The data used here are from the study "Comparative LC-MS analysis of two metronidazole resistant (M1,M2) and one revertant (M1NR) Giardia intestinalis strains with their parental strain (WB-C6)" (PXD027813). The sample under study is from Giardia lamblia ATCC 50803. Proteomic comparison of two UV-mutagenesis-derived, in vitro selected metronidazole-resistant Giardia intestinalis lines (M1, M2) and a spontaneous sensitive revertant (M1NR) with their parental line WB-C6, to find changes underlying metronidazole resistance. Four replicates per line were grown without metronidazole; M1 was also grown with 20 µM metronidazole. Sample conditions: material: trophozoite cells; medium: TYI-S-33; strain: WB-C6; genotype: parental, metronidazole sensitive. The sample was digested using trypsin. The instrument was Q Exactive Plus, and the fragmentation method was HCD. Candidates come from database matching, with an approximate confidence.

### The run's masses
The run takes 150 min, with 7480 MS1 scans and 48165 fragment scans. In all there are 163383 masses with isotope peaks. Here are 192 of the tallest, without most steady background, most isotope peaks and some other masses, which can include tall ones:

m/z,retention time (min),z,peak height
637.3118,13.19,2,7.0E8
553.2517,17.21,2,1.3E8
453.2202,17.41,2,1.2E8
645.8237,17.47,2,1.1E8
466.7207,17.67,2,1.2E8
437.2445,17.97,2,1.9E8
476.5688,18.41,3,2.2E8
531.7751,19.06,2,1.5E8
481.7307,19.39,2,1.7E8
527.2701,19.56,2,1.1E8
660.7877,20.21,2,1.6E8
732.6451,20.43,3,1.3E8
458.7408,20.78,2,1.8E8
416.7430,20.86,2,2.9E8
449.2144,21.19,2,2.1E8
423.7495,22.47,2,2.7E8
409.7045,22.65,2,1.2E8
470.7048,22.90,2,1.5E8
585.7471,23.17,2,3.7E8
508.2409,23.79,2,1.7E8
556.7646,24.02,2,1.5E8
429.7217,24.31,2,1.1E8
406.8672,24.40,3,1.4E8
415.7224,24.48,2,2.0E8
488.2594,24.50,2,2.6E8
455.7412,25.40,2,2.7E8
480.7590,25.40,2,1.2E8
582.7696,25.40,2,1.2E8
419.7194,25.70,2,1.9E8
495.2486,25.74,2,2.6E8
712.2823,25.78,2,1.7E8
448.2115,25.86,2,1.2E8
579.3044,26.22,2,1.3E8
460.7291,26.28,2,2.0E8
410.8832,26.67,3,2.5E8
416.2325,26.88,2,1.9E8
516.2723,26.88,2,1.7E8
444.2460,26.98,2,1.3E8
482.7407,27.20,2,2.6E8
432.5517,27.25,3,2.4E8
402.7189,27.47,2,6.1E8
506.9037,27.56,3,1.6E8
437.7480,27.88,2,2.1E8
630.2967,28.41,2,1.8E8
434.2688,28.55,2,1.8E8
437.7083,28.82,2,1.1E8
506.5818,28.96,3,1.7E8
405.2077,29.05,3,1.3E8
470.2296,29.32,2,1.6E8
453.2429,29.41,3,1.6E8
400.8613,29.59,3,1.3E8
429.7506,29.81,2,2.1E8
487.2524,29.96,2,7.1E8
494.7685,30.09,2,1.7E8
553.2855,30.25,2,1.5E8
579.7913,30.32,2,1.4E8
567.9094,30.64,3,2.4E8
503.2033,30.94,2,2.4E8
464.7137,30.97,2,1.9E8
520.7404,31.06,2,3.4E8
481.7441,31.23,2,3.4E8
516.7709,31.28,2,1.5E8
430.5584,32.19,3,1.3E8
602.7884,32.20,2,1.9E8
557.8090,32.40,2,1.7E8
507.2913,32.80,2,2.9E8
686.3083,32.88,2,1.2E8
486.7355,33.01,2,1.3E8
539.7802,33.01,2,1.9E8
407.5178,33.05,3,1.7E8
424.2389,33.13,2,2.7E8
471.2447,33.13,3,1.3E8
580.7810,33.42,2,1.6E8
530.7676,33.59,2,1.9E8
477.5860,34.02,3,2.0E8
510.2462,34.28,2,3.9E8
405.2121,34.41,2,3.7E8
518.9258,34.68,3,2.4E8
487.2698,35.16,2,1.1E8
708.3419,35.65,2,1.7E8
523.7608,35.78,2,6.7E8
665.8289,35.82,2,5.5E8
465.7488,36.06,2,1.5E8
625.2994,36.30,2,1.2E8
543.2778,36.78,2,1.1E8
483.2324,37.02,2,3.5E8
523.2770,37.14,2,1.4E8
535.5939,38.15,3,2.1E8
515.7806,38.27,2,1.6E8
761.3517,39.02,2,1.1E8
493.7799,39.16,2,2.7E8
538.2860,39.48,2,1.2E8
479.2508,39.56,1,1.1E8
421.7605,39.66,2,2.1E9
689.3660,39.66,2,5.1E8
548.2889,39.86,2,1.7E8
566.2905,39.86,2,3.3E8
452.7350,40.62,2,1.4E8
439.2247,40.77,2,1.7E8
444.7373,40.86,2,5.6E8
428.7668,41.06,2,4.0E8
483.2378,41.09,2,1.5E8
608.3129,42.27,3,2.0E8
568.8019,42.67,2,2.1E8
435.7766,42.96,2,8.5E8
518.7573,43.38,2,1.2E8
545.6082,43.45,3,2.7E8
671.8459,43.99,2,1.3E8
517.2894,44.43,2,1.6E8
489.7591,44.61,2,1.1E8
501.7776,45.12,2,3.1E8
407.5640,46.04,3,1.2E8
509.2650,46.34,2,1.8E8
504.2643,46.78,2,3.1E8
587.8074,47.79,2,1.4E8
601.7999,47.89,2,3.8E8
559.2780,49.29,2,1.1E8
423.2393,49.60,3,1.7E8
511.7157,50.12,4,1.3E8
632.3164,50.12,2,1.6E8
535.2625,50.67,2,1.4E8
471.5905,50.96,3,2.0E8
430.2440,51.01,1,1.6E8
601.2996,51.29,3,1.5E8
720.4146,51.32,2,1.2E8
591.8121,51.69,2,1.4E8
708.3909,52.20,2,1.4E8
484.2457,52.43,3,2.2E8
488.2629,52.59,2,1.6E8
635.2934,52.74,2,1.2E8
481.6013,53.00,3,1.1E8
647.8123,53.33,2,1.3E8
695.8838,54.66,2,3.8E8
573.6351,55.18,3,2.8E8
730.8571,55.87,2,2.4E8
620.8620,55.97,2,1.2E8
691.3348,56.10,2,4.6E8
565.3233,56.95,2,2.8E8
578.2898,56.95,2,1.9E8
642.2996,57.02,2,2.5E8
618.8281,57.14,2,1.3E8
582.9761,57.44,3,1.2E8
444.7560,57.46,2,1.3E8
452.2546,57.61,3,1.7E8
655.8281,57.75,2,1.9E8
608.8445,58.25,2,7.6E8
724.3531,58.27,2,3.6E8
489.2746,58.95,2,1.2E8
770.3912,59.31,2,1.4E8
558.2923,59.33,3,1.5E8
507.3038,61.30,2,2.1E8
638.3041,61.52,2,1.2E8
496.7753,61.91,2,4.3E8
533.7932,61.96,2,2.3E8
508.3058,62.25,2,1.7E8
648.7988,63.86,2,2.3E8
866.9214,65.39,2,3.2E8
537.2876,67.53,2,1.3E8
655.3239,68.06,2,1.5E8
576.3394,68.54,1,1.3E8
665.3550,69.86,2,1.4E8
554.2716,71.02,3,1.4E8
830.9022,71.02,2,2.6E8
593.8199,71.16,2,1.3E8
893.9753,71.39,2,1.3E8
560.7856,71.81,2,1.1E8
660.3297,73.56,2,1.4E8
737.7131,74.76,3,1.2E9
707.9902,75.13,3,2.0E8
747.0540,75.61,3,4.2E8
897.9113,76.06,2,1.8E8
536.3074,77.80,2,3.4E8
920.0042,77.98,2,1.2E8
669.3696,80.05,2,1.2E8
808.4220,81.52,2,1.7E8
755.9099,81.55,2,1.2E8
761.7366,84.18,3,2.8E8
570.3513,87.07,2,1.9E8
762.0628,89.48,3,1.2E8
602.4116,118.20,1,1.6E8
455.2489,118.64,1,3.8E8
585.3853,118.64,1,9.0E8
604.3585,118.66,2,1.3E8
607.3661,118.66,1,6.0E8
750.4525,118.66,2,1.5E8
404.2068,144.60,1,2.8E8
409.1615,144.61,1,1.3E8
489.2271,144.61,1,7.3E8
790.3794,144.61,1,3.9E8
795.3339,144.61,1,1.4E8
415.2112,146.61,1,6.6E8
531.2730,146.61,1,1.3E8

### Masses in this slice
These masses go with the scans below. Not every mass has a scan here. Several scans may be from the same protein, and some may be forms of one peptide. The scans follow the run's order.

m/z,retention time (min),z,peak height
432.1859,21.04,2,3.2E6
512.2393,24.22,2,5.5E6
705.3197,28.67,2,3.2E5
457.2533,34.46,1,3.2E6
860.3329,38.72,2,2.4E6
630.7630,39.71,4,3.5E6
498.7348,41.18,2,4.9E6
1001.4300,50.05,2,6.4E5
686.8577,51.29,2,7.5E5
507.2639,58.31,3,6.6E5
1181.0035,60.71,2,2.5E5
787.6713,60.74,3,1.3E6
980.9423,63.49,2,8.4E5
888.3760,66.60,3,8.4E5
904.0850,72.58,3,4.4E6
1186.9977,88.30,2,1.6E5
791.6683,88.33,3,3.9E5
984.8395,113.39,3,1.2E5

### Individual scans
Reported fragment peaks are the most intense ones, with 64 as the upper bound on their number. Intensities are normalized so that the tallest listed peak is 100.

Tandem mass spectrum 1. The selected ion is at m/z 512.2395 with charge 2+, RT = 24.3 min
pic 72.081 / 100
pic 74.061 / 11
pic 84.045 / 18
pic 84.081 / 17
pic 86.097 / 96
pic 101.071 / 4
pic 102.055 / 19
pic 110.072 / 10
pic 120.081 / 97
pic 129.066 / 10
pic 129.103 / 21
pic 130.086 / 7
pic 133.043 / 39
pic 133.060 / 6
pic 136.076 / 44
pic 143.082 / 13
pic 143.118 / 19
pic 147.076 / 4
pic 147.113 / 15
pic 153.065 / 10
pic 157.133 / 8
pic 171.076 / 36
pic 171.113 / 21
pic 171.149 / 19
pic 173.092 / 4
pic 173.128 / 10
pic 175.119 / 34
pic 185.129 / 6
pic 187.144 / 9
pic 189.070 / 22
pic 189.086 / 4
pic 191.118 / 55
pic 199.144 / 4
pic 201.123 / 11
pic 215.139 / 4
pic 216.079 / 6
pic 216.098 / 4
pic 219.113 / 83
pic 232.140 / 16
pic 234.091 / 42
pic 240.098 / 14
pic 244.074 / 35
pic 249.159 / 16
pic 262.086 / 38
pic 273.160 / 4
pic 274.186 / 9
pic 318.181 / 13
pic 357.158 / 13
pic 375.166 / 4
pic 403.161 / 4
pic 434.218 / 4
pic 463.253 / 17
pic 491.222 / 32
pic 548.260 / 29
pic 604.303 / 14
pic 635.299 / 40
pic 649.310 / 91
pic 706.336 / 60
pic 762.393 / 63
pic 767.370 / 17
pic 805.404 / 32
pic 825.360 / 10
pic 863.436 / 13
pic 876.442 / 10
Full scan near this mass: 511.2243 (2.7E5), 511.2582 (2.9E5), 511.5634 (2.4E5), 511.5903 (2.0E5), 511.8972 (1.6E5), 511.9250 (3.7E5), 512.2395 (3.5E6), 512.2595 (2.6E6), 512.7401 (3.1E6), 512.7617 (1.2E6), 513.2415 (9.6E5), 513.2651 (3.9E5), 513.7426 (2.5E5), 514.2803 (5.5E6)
Possible identities:
- C(+57.02)TITNC(+57.02)VR, 99%
Fragment assignments: 175.119 y1; 274.186 y2; 434.218 y3; 548.260 y4; 649.310 y5; 762.393 y6; 863.436 y7; 262.086 b2; 375.166 b3; 244.074 b2-H2O; 357.158 b3-H2O; 133.043 a1; 234.091 a2; 72.081 V immonium; 74.061 T immonium; 86.097 L/I immonium

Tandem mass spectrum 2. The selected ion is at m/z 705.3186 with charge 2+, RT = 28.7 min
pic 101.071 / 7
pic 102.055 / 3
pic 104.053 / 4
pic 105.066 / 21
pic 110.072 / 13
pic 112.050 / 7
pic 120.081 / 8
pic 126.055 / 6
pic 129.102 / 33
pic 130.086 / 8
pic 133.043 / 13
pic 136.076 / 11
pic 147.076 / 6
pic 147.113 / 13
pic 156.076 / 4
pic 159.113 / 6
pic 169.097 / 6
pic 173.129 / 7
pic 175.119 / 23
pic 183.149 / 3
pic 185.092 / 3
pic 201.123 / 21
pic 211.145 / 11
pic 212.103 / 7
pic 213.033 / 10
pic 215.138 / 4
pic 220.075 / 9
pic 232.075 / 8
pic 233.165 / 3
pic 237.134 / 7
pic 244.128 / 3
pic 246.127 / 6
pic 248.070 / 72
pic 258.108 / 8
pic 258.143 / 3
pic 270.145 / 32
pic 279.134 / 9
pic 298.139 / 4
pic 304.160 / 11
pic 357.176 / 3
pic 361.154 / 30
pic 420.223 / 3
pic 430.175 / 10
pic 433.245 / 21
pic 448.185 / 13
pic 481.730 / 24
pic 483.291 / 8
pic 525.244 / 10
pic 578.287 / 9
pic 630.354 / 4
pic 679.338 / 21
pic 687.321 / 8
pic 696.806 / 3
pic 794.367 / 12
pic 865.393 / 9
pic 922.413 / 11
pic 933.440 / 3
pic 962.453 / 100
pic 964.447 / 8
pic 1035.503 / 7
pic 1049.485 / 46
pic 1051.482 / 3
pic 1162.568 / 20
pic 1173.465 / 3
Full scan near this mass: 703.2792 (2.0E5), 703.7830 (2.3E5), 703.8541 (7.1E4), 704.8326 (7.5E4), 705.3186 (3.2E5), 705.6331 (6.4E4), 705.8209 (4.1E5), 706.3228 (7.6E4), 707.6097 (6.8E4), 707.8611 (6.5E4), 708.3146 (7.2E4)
Possible identities:
- SC(+57.02)LSPADTGTSTGR, 99%
Fragment assignments: 175.119 y1; 420.223 y4; 578.287 y6; 679.338 y7; 794.367 y8; 865.393 y9; 962.453 y10; 481.730 y10++; 1049.485 y11; 525.244 y11++; 1162.568 y12; 248.070 b2; 361.154 b3; 448.185 b4; 430.175 b4-H2O; 220.075 a2; 696.806 prec-NH3++; 169.097 internal PA; 173.129 internal LS-CO; 185.092 internal SP; 201.123 internal LS; 133.043 C(cam) immonium

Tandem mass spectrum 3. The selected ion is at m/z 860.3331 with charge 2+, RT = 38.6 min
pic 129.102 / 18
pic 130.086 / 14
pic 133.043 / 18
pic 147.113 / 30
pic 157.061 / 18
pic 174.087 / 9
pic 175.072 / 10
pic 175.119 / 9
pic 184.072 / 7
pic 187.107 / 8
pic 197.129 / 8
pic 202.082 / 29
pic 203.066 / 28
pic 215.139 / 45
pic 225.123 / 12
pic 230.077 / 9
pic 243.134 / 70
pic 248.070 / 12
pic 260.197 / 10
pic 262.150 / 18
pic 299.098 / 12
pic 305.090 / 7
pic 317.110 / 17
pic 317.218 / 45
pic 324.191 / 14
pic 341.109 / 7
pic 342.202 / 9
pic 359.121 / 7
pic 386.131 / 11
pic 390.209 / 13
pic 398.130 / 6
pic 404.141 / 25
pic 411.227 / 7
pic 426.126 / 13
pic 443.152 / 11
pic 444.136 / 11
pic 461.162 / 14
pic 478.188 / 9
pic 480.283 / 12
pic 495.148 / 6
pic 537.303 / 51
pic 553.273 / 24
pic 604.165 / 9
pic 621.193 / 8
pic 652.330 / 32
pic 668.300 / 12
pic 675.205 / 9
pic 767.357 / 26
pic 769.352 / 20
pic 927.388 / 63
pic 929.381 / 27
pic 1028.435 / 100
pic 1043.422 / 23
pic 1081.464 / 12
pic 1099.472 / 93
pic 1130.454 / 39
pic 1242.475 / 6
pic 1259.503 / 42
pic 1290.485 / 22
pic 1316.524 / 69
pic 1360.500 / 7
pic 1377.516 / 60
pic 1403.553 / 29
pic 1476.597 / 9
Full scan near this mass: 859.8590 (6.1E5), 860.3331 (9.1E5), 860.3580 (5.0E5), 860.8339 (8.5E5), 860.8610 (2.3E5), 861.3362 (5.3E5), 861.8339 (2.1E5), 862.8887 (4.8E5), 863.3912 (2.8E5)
Possible identities:
- SDNSGC(+57.02)ATC(+57.02)DDGYGLK, 99%
Fragment assignments: 147.113 y1; 260.197 y2; 317.218 y3; 480.283 y4; 537.303 y5; 652.330 y6; 767.357 y7; 927.388 y8; 1028.435 y9; 1099.472 y10; 1259.503 y11; 1316.524 y12; 1403.553 y13; 203.066 b2; 317.110 b3; 404.141 b4; 461.162 b5; 621.193 b6; 129.102 y1-H2O; 130.086 y1-NH3; 1081.464 y10-H2O; 1242.475 y11-NH3; 299.098 b3-H2O; 386.131 b4-H2O; 443.152 b5-H2O; 444.136 b5-NH3; 604.165 b6-NH3; 675.205 b7-NH3; 175.072 a2; 174.087 internal NS-CO; 184.072 internal NS-H2O; 202.082 internal NS; 230.077 internal DN; 305.090 internal SGC(+57.02); 133.043 C(cam) immonium

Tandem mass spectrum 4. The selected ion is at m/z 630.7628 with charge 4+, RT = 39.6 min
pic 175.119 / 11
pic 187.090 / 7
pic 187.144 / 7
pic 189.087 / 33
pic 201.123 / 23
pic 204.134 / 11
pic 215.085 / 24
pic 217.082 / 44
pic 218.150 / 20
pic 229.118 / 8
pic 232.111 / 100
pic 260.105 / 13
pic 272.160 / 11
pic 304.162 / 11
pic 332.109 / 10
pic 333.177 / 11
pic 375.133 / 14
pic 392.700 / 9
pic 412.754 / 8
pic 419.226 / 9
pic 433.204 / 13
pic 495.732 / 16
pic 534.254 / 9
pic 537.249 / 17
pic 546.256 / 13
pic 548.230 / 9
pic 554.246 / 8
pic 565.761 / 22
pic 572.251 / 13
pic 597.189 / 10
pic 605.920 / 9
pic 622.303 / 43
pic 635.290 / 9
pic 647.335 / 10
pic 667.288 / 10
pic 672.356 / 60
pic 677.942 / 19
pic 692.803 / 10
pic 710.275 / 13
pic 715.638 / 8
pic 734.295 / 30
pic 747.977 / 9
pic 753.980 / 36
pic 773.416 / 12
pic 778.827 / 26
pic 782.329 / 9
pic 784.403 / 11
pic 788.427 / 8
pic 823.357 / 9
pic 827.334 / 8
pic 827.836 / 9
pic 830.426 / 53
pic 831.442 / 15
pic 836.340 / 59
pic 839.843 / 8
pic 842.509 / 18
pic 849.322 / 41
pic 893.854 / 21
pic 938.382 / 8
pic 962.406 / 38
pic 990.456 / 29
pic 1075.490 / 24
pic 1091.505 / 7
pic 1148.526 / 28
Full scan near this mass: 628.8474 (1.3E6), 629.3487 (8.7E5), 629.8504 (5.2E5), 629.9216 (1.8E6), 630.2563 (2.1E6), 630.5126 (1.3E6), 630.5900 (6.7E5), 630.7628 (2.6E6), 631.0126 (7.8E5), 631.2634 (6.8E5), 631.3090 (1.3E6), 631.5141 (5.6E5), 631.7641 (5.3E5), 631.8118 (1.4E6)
Possible identities:
- C(+57.02)VDITDHDTEAC(+57.02)C(+57.02)GTHLDNTGK isolated at M+1, 99%
Fragment assignments: 204.134 y2; 419.226 y4; 534.254 y5; 647.335 y6; 784.403 y7; 392.700 y7++; 667.288 y12++; 782.329 y14++; 839.843 y15++; 605.920 y16+++; 677.942 y18+++; 715.638 y19+++; 753.980 y20+++; 260.105 b2; 375.133 b3; 232.111 a2

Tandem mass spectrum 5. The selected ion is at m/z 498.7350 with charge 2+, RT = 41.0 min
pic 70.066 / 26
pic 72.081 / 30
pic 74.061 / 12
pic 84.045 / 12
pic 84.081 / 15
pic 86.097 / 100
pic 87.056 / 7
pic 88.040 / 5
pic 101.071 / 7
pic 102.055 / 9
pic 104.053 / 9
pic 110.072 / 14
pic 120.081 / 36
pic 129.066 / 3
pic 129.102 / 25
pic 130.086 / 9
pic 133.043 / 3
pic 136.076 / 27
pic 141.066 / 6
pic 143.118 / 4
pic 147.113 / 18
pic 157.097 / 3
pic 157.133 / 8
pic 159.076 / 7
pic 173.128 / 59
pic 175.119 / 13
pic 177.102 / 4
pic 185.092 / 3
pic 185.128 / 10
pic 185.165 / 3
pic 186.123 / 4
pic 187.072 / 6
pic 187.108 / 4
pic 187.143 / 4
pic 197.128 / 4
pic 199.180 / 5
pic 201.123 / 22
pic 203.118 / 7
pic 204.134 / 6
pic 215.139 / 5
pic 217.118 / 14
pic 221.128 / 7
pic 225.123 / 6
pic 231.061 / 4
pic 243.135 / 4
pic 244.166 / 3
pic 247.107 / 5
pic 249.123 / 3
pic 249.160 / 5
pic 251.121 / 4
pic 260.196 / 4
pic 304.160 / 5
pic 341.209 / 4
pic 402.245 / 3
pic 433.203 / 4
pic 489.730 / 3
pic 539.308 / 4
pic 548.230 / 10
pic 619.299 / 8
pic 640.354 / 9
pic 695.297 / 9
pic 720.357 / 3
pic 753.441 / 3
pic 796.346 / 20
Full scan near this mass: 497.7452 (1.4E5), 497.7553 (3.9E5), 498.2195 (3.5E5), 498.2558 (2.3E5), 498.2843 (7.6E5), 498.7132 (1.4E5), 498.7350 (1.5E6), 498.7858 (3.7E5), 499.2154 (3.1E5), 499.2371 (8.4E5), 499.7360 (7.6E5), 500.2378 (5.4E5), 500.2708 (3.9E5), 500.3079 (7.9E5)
Possible identities:
- SLTFDEER, 99%
Fragment assignments: 175.119 y1; 304.160 y2; 433.203 y3; 548.230 y4; 695.297 y5; 796.346 y6; 201.123 b2; 173.128 a2; 489.730 prec-H2O++; 187.143 internal LT-CO; 197.128 internal LT-H2O; 215.139 internal LT; 221.128 internal TF-CO; 249.123 internal TF; 74.061 T immonium; 84.045 E-H2O immonium; 86.097 L/I immonium; 88.040 D immonium; 102.055 E immonium; 120.081 F immonium

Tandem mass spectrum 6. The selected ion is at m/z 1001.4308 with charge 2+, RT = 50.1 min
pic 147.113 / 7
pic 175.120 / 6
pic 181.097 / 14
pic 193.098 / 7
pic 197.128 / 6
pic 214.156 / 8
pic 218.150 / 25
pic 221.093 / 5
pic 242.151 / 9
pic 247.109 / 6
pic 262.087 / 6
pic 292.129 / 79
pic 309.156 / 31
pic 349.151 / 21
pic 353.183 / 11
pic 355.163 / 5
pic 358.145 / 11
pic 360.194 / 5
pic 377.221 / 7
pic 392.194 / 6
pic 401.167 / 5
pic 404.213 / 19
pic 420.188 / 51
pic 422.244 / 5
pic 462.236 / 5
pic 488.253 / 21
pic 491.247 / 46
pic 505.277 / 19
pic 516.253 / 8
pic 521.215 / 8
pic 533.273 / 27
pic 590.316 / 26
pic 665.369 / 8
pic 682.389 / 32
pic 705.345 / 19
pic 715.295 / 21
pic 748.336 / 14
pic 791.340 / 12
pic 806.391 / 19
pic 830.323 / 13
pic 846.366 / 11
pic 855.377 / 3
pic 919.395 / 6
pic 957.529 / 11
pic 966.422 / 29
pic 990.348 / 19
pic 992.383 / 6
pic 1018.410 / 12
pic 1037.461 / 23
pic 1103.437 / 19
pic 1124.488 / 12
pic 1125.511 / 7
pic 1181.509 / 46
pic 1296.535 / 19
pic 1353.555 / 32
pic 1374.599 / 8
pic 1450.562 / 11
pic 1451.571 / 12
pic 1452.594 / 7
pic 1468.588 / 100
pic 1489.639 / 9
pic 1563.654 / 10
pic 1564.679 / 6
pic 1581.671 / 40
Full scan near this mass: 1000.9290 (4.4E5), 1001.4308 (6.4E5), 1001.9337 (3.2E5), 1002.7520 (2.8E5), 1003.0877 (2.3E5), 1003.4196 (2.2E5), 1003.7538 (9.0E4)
Possible identities:
- AGYQLN(+0.98)GDGSAC(+57.02)TDVSGEAK isolated at M+1, 90%
Fragment assignments: 147.113 y1; 218.150 y2; 404.213 y4; 491.247 y5; 590.316 y6; 705.345 y7; 806.391 y8; 966.422 y9; 1037.461 y10; 1124.488 y11; 1181.509 y12; 1353.555 y14; 1468.588 y15; 1581.671 y16; 791.340 y16++; 855.377 y17++; 292.129 b3; 420.188 b4; 533.273 b5; 1451.571 y15-NH3; 1563.654 y16-H2O; 846.366 y17-H2O++; 1018.410 b11-NH3; 392.194 a4; 505.277 a5; 193.098 internal GY-CO; 214.156 internal QL-CO; 221.093 internal GY; 242.151 internal QL; 262.087 internal C(+57.02)T; 349.151 internal GYQ; 401.167 internal LN(+0.98)GD; 462.236 internal GYQL

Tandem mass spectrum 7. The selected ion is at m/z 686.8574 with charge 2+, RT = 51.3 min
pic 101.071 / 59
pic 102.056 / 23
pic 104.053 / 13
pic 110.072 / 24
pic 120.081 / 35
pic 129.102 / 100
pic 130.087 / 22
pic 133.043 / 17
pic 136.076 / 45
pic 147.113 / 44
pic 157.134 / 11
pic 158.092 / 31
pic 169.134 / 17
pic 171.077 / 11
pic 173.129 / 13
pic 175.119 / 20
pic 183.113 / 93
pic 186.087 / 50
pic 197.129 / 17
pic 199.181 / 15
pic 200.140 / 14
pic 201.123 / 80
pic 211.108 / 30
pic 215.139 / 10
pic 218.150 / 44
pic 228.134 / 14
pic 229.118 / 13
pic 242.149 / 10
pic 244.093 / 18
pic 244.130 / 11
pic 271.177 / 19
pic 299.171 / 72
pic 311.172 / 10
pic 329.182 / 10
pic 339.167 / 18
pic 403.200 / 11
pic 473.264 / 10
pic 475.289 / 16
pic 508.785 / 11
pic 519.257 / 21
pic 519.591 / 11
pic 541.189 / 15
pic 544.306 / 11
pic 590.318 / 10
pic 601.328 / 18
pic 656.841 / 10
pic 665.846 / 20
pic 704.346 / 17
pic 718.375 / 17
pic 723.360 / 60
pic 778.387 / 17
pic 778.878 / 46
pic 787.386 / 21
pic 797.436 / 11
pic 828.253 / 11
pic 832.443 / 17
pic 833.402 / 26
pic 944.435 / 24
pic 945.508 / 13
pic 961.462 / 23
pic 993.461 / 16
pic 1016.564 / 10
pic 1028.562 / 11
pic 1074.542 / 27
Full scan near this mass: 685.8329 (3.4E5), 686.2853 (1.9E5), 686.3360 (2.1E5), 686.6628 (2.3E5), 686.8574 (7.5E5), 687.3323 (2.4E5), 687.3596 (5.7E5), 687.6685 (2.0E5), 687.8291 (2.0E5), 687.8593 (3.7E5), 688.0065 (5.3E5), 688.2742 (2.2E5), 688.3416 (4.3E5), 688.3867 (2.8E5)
Possible identities:
- NALLQDGADAGSIK, 99%
Fragment assignments: 147.113 y1; 475.289 y5; 590.318 y6; 718.375 y8; 833.402 y9; 961.462 y10; 1074.542 y11; 186.087 b2; 299.171 b3; 129.102 y1-H2O; 130.087 y1-NH3; 944.435 y10-NH3; 158.092 a2; 271.177 a3; 244.093 internal DGA; 329.182 internal AGSI; 101.071 Q immonium

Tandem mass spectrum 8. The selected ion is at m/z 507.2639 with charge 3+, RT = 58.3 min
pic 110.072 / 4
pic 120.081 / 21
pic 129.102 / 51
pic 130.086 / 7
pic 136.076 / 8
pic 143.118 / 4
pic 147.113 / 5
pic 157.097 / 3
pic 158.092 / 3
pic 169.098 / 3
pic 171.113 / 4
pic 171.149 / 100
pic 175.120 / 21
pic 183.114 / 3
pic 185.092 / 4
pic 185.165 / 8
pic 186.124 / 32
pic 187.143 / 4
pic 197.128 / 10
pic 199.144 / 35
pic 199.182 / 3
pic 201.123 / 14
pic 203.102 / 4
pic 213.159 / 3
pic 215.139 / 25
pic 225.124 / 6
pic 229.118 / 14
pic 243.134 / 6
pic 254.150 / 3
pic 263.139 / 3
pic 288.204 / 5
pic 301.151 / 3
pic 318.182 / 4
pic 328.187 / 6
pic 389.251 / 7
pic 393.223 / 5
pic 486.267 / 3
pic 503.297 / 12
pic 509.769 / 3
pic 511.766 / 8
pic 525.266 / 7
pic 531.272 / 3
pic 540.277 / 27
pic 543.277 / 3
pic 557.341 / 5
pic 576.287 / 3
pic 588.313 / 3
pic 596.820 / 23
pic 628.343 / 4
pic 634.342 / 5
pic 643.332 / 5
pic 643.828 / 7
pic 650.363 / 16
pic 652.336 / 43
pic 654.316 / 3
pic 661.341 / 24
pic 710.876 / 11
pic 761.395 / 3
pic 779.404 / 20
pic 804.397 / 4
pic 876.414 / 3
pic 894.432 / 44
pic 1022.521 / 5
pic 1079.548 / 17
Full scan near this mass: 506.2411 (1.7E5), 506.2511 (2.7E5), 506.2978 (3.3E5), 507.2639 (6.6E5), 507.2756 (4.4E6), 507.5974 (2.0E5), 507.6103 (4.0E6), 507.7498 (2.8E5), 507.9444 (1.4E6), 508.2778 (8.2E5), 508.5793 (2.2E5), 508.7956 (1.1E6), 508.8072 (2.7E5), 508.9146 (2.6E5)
Possible identities:
- TTEVATLDITHYR, 90%
Fragment assignments: 175.120 y1; 576.287 y4; 804.397 y6; 509.769 y8++; 203.102 b2; 158.092 y1-NH3; 185.092 b2-H2O; 110.072 H immonium; 136.076 Y immonium
Probably mixed in: VVELGKDEFNTLR [z=3] - 199.144 b2; 288.204 y2; 328.187 b3; 389.251 y3; 650.363 y5; 779.404 y6; 894.432 y7; 1022.521 y8; 1079.548 y9

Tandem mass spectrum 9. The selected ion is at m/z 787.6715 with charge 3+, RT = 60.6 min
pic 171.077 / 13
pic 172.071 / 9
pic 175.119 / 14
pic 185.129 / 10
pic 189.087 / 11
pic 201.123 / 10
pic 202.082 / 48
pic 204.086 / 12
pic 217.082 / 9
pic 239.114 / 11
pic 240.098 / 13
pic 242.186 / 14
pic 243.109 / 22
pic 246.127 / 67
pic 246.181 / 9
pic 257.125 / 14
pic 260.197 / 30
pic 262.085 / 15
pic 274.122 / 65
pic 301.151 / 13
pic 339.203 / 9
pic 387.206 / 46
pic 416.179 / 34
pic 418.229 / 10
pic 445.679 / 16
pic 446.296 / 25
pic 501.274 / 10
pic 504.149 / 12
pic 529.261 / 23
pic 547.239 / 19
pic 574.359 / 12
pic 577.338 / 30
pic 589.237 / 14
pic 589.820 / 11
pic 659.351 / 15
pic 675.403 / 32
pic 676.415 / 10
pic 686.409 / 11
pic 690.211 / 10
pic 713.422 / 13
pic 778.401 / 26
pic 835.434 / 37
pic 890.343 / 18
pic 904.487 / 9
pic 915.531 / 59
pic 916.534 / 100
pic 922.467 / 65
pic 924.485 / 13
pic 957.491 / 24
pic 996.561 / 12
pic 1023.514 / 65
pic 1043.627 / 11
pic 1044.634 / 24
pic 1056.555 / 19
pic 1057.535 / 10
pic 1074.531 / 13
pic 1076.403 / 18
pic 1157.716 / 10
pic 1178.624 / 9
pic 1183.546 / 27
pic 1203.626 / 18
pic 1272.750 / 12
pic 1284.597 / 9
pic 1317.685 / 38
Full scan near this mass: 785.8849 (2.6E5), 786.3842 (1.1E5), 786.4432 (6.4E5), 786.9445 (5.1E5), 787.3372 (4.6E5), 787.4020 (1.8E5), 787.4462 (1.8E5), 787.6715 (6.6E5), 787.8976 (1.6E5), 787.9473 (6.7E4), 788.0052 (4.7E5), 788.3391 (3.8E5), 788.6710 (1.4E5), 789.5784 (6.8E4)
Possible identities:
- C(+57.02)LLC(+57.02)NNDADTC(+57.02)TSC(+57.02)TQSVLK isolated at M+1, 99%
Fragment assignments: 260.197 y2; 446.296 y4; 574.359 y5; 675.403 y6; 835.434 y7; 922.467 y8; 1023.514 y9; 1183.546 y10; 1284.597 y11; 274.122 b2; 387.206 b3; 547.239 b4; 890.343 b7; 242.186 y2-H2O; 246.127 a2; 504.149 internal C(+57.02)NND

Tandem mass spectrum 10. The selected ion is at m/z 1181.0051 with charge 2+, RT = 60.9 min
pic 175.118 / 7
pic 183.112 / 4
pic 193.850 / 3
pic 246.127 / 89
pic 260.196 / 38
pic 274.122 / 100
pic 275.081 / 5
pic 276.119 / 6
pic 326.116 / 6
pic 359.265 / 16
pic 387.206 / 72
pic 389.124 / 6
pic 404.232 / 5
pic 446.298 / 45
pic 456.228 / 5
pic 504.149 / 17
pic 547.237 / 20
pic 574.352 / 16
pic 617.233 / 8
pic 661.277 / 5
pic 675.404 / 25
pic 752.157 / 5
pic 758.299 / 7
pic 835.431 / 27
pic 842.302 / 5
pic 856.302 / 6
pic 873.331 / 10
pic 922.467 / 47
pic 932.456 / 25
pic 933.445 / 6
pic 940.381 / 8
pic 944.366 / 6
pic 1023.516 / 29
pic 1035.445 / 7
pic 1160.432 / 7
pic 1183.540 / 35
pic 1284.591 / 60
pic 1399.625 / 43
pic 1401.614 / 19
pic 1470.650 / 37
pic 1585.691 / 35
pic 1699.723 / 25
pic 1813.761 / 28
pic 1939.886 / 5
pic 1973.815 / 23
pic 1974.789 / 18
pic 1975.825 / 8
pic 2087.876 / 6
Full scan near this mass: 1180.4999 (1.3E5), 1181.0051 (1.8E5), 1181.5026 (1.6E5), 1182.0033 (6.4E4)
Possible identities:
- C(+57.02)LLC(+57.02)NNDADTC(+57.02)TSC(+57.02)TQSVLK isolated at M+1, 99%
Fragment assignments: 260.196 y2; 359.265 y3; 446.298 y4; 574.352 y5; 675.404 y6; 835.431 y7; 922.467 y8; 1023.516 y9; 1183.540 y10; 1284.591 y11; 1399.625 y12; 1470.650 y13; 1585.691 y14; 1699.723 y15; 1813.761 y16; 1973.815 y17; 274.122 b2; 387.206 b3; 547.237 b4; 661.277 b5; 1035.445 y18-NH3++; 758.299 b6-NH3; 873.331 b7-NH3; 944.366 b8-NH3; 1160.432 b10-NH3; 246.127 a2; 275.081 internal C(+57.02)N; 389.124 internal C(+57.02)NN; 504.149 internal C(+57.02)NND

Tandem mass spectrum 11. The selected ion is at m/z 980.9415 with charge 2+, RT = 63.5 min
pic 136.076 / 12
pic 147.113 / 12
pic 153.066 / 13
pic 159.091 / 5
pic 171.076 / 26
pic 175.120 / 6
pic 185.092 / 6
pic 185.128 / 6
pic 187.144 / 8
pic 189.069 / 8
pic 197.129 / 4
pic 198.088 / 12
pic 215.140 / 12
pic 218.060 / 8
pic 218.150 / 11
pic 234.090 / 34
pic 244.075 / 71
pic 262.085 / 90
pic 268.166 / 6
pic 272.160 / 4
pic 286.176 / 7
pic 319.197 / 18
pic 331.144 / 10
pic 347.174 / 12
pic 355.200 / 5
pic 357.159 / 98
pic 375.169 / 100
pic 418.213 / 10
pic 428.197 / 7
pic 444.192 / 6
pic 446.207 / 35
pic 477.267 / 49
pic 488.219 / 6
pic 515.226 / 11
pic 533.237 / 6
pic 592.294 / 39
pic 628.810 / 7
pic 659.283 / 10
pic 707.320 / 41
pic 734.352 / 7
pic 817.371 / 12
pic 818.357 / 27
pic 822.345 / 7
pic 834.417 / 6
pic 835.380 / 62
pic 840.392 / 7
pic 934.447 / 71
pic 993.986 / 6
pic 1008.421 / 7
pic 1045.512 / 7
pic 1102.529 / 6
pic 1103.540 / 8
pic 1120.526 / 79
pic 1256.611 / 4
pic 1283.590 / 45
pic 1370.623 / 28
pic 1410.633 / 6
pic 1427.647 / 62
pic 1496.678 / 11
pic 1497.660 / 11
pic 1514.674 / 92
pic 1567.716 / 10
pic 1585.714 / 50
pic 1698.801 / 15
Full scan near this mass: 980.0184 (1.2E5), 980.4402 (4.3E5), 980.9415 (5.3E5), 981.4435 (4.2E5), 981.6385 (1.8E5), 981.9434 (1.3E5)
Possible identities:
- C(+57.02)TLASGSYWVQDDGTTAK isolated at M+1, 99%
Fragment assignments: 147.113 y1; 218.150 y2; 319.197 y3; 477.267 y5; 592.294 y6; 707.320 y7; 835.380 y8; 934.447 y9; 1120.526 y10; 1283.590 y11; 1370.623 y12; 1427.647 y13; 1514.674 y14; 1585.714 y15; 1698.801 y16; 262.085 b2; 375.169 b3; 446.207 b4; 533.237 b5; 817.371 y8-H2O; 818.357 y8-NH3; 1496.678 y14-H2O; 1497.660 y14-NH3; 1567.716 y15-H2O; 244.075 b2-H2O; 357.159 b3-H2O; 428.197 b4-H2O; 515.226 b5-H2O; 659.283 b7-H2O; 822.345 b8-H2O; 1008.421 b9-H2O; 234.090 a2; 347.174 a3; 418.213 a4; 185.128 internal LA; 187.144 internal TL-CO; 197.129 internal TL-H2O; 215.140 internal TL; 268.166 internal TLA-H2O; 272.160 internal LAS; 286.176 internal TLA; 136.076 Y immonium; 159.091 W immonium

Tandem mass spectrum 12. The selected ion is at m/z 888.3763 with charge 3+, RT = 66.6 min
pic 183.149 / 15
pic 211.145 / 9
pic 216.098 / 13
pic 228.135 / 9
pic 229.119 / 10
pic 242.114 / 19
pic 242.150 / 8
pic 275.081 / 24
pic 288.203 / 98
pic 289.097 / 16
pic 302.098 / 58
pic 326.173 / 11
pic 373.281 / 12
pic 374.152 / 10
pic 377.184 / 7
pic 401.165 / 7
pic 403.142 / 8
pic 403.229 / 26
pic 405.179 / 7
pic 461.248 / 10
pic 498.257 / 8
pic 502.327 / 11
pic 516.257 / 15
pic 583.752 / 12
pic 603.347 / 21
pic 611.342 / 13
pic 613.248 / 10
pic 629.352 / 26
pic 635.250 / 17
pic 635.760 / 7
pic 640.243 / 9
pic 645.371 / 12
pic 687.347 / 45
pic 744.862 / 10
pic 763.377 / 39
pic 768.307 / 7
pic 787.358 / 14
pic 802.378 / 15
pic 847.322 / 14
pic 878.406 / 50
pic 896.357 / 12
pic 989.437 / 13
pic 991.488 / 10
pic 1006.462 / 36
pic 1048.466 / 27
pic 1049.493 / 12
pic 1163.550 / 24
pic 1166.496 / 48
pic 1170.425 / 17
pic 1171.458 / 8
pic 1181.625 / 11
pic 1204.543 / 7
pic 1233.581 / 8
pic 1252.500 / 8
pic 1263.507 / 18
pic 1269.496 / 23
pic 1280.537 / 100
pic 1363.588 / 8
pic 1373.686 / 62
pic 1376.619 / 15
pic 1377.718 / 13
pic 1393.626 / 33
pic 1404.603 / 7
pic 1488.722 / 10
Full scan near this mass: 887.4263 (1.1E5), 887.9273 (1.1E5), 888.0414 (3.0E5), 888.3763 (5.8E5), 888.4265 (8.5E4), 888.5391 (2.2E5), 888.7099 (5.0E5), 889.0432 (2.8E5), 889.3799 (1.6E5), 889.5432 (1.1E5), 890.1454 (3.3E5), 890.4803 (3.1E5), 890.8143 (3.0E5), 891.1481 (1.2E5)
Possible identities:
- ATSYGC(+57.02)QQC(+57.02)NVINC(+57.02)QDC(+57.02)SLDLR isolated at M+1, 99%
Fragment assignments: 288.203 y2; 403.229 y3; 603.347 y5; 763.377 y6; 878.406 y7; 1006.462 y8; 1166.496 y9; 583.752 y9++; 1280.537 y10; 1393.626 y11; 640.243 b6; 768.307 b7; 896.357 b8; 1170.425 b10; 1269.496 b11; 989.437 y8-NH3; 1263.507 y10-NH3; 242.114 b3-H2O; 405.179 b4-H2O; 228.135 internal IN; 229.119 internal LD; 275.081 internal C(+57.02)N; 289.097 internal C(+57.02)Q; 374.152 internal C(+57.02)NV; 403.142 internal QC(+57.02)N

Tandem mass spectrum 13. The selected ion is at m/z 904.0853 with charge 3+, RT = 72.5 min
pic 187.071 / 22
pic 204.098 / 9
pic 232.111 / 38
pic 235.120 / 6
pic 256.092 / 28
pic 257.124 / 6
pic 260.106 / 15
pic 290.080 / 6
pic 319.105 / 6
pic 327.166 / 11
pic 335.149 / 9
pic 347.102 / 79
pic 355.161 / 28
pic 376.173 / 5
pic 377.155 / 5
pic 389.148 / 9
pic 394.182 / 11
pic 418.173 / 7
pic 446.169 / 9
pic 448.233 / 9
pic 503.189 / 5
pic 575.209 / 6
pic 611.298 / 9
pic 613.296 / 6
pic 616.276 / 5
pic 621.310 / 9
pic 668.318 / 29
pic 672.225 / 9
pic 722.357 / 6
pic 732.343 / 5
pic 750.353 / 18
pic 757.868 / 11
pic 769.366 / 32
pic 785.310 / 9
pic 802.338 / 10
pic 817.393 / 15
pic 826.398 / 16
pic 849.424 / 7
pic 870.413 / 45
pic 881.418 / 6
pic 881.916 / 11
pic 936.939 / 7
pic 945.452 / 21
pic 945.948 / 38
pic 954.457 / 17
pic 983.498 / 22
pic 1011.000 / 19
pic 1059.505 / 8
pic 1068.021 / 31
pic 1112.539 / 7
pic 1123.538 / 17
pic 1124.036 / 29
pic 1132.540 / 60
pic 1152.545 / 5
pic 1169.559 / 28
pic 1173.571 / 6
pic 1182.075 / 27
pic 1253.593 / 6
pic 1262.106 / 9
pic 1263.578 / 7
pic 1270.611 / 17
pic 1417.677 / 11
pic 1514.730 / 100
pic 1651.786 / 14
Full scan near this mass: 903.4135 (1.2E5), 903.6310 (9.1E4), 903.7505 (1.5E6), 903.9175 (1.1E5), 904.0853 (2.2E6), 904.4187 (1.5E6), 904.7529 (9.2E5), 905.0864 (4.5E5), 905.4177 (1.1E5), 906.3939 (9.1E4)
Possible identities: unidentified

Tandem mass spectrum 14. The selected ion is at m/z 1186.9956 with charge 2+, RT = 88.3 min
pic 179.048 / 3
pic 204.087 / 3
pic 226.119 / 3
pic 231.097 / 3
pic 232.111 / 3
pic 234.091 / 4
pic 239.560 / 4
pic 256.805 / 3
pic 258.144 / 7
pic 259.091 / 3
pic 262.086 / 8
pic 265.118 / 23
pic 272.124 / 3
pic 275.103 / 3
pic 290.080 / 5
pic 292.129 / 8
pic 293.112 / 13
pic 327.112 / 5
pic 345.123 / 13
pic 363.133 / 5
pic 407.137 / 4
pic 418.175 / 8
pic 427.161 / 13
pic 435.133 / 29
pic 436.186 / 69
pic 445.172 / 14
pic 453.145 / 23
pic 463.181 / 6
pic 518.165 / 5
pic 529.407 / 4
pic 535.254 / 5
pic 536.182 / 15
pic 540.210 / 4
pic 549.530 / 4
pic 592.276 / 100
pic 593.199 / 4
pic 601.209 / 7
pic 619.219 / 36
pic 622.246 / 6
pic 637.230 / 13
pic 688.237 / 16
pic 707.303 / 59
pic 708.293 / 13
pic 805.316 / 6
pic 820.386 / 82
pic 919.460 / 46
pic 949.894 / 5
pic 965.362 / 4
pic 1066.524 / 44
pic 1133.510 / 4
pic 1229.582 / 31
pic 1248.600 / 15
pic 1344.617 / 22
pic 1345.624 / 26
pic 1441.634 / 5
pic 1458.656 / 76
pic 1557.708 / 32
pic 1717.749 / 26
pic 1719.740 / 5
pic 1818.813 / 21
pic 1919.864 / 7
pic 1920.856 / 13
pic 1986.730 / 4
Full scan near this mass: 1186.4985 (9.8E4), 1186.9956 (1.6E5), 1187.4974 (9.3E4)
Possible identities:
- EYC(+57.02)TTC(+57.02)VNDYFVLDGVC(+57.02)EK isolated at M+1, 99%
Fragment assignments: 436.186 y3; 535.254 y4; 592.276 y5; 707.303 y6; 820.386 y7; 919.460 y8; 1066.524 y9; 1229.582 y10; 1344.617 y11; 1458.656 y12; 1557.708 y13; 1717.749 y14; 1818.813 y15; 1919.864 y16; 293.112 b2; 453.145 b3; 258.144 y2-H2O; 418.175 y3-H2O; 1441.634 y12-NH3; 275.103 b2-H2O; 435.133 b3-H2O; 536.182 b4-H2O; 637.230 b5-H2O; 265.118 a2; 234.091 internal C(+57.02)T-CO; 262.086 internal C(+57.02)T; 272.124 internal DGV; 290.080 internal C(+57.02)E; 345.123 internal C(+57.02)TT-H2O; 363.133 internal C(+57.02)TT; 540.210 internal NDYF; 1345.624 y11 iso1; 1920.856 y16 iso1

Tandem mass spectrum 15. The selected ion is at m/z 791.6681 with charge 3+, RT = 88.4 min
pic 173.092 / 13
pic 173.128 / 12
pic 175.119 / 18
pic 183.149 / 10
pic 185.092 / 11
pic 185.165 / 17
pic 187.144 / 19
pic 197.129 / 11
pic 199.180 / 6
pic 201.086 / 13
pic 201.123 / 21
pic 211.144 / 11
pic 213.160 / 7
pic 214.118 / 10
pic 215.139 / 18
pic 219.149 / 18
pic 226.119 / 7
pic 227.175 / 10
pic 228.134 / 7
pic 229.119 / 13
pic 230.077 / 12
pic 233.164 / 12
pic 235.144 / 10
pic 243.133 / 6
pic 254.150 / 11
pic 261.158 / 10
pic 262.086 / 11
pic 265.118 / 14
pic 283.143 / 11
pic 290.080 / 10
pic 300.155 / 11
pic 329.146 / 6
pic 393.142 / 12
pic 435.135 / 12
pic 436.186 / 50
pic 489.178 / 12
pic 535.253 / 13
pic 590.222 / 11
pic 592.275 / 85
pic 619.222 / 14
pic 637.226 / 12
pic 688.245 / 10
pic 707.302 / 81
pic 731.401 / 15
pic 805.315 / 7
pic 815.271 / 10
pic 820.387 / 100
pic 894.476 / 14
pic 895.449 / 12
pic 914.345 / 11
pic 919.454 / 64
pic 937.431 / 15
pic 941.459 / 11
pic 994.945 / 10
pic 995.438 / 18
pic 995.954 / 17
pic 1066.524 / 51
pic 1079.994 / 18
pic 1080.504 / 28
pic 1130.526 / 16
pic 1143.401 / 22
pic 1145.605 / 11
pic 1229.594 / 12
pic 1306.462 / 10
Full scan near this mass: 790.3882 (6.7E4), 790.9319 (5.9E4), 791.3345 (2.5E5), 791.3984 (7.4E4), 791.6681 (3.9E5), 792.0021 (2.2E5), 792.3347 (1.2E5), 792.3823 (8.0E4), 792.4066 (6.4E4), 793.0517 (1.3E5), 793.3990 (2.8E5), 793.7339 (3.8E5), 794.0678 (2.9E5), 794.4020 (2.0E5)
Possible identities:
- EYC(+57.02)TTC(+57.02)VNDYFVLDGVC(+57.02)EK isolated at M+1, 99%
Fragment assignments: 436.186 y3; 535.253 y4; 592.275 y5; 707.302 y6; 820.387 y7; 919.454 y8; 1066.524 y9; 1229.594 y10; 815.271 b6; 914.345 b7; 1143.401 b9; 1306.462 b10; 435.135 b3-H2O; 637.226 b5-H2O; 265.118 a2; 185.165 internal VL-CO; 201.123 internal LD-CO; 213.160 internal VL; 214.118 internal VN; 229.119 internal LD; 230.077 internal ND; 262.086 internal C(+57.02)T; 290.080 internal C(+57.02)E; 329.146 internal VND; 393.142 internal NDY; 489.178 internal C(+57.02)VND

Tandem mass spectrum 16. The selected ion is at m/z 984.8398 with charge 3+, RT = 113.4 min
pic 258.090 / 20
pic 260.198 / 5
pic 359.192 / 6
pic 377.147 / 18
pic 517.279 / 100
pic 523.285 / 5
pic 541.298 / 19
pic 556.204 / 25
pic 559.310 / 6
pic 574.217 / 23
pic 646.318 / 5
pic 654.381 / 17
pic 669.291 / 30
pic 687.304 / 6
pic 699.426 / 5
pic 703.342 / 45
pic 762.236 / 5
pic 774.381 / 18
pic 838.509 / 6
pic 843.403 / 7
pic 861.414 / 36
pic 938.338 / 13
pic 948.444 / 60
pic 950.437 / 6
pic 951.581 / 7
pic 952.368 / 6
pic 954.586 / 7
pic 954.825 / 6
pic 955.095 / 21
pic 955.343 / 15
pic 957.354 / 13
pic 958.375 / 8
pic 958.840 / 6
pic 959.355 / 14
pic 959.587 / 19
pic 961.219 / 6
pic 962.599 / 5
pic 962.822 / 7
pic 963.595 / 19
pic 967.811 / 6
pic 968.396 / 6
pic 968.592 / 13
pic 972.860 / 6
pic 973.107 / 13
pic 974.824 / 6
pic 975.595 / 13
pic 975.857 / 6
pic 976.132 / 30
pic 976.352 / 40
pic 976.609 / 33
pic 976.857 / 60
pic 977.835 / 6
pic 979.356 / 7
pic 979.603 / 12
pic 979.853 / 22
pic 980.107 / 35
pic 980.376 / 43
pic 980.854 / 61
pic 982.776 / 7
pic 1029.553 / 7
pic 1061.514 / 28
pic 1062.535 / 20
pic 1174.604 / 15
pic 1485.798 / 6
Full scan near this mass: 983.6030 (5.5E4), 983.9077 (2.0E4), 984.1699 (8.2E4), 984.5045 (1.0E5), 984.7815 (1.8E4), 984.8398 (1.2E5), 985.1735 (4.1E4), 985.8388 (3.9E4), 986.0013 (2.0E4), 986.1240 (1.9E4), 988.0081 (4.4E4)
Possible identities:
- ISSALTVFEVSDESPTLLLSSAGEPC(+57.02)LK isolated at M+2, 90%
Fragment assignments: 260.198 y2; 517.279 y4; 646.318 y5; 703.342 y6; 774.381 y7; 861.414 y8; 948.444 y9; 1174.604 y11; 1485.798 y14; 359.192 b4; 843.403 y8-H2O; 654.381 b7-H2O; 1029.553 b10-H2O

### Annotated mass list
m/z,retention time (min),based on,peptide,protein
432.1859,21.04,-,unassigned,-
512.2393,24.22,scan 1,C(+57.02)TITNC(+57.02)VR,High cysteine protein (A8BFL9)
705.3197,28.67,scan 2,SC(+57.02)LSPADTGTSTGR,High cysteine protein (A8BFL9)
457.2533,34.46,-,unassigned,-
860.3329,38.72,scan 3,SDNSGC(+57.02)ATC(+57.02)DDGYGLK,High cysteine protein (A8BFL9)
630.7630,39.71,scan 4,C(+57.02)VDITDHDTEAC(+57.02)C(+57.02)GTHLDNTGK isolated at M+1,Alanine--tRNA ligase (A8BWP7)
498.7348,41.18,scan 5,SLTFDEER,Alanine--tRNA ligase (A8BWP7)
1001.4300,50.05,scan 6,AGYQLN(+0.98)GDGSAC(+57.02)TDVSGEAK isolated at M+1,High cysteine protein (A8BFL9)
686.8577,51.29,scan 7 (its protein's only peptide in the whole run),NALLQDGADAGSIK,Uncharacterized protein (A8BLV5) (rests on one peptide)
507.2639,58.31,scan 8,TTEVATLDITHYR,Alanine--tRNA ligase (A8BWP7)
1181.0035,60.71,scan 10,C(+57.02)LLC(+57.02)NNDADTC(+57.02)TSC(+57.02)TQSVLK isolated at M+1,High cysteine protein (A8BFL9)
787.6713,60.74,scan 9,C(+57.02)LLC(+57.02)NNDADTC(+57.02)TSC(+57.02)TQSVLK isolated at M+1,High cysteine protein (A8BFL9)
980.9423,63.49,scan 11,C(+57.02)TLASGSYWVQDDGTTAK isolated at M+1,High cysteine protein (A8BFL9)
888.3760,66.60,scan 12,ATSYGC(+57.02)QQC(+57.02)NVINC(+57.02)QDC(+57.02)SLDLR isolated at M+1,High cysteine protein (A8BFL9)
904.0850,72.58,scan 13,unassigned,-
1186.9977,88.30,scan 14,EYC(+57.02)TTC(+57.02)VNDYFVLDGVC(+57.02)EK isolated at M+1,High cysteine protein (A8BFL9)
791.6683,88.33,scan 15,EYC(+57.02)TTC(+57.02)VNDYFVLDGVC(+57.02)EK isolated at M+1,High cysteine protein (A8BFL9)
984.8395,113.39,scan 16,ISSALTVFEVSDESPTLLLSSAGEPC(+57.02)LK isolated at M+2,Alanine--tRNA ligase (A8BWP7)

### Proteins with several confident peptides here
- Scans 1, 2, 3, 6, 9, 10, 11, 12, 14 and 15: 8 peptides of High cysteine protein (GL50803_0012063, A8BFL9). These scans cover residues 139-158, 171-186, 197-216, 234-273, 281-299 and 365-386 of its 414 residues.
- Scans 4, 5, 8 and 16: 4 peptides of Alanine--tRNA ligase (GL50803_0096460, A8BWP7). These scans cover residues 672-692, 739-760 and 849-876 of its 969 residues.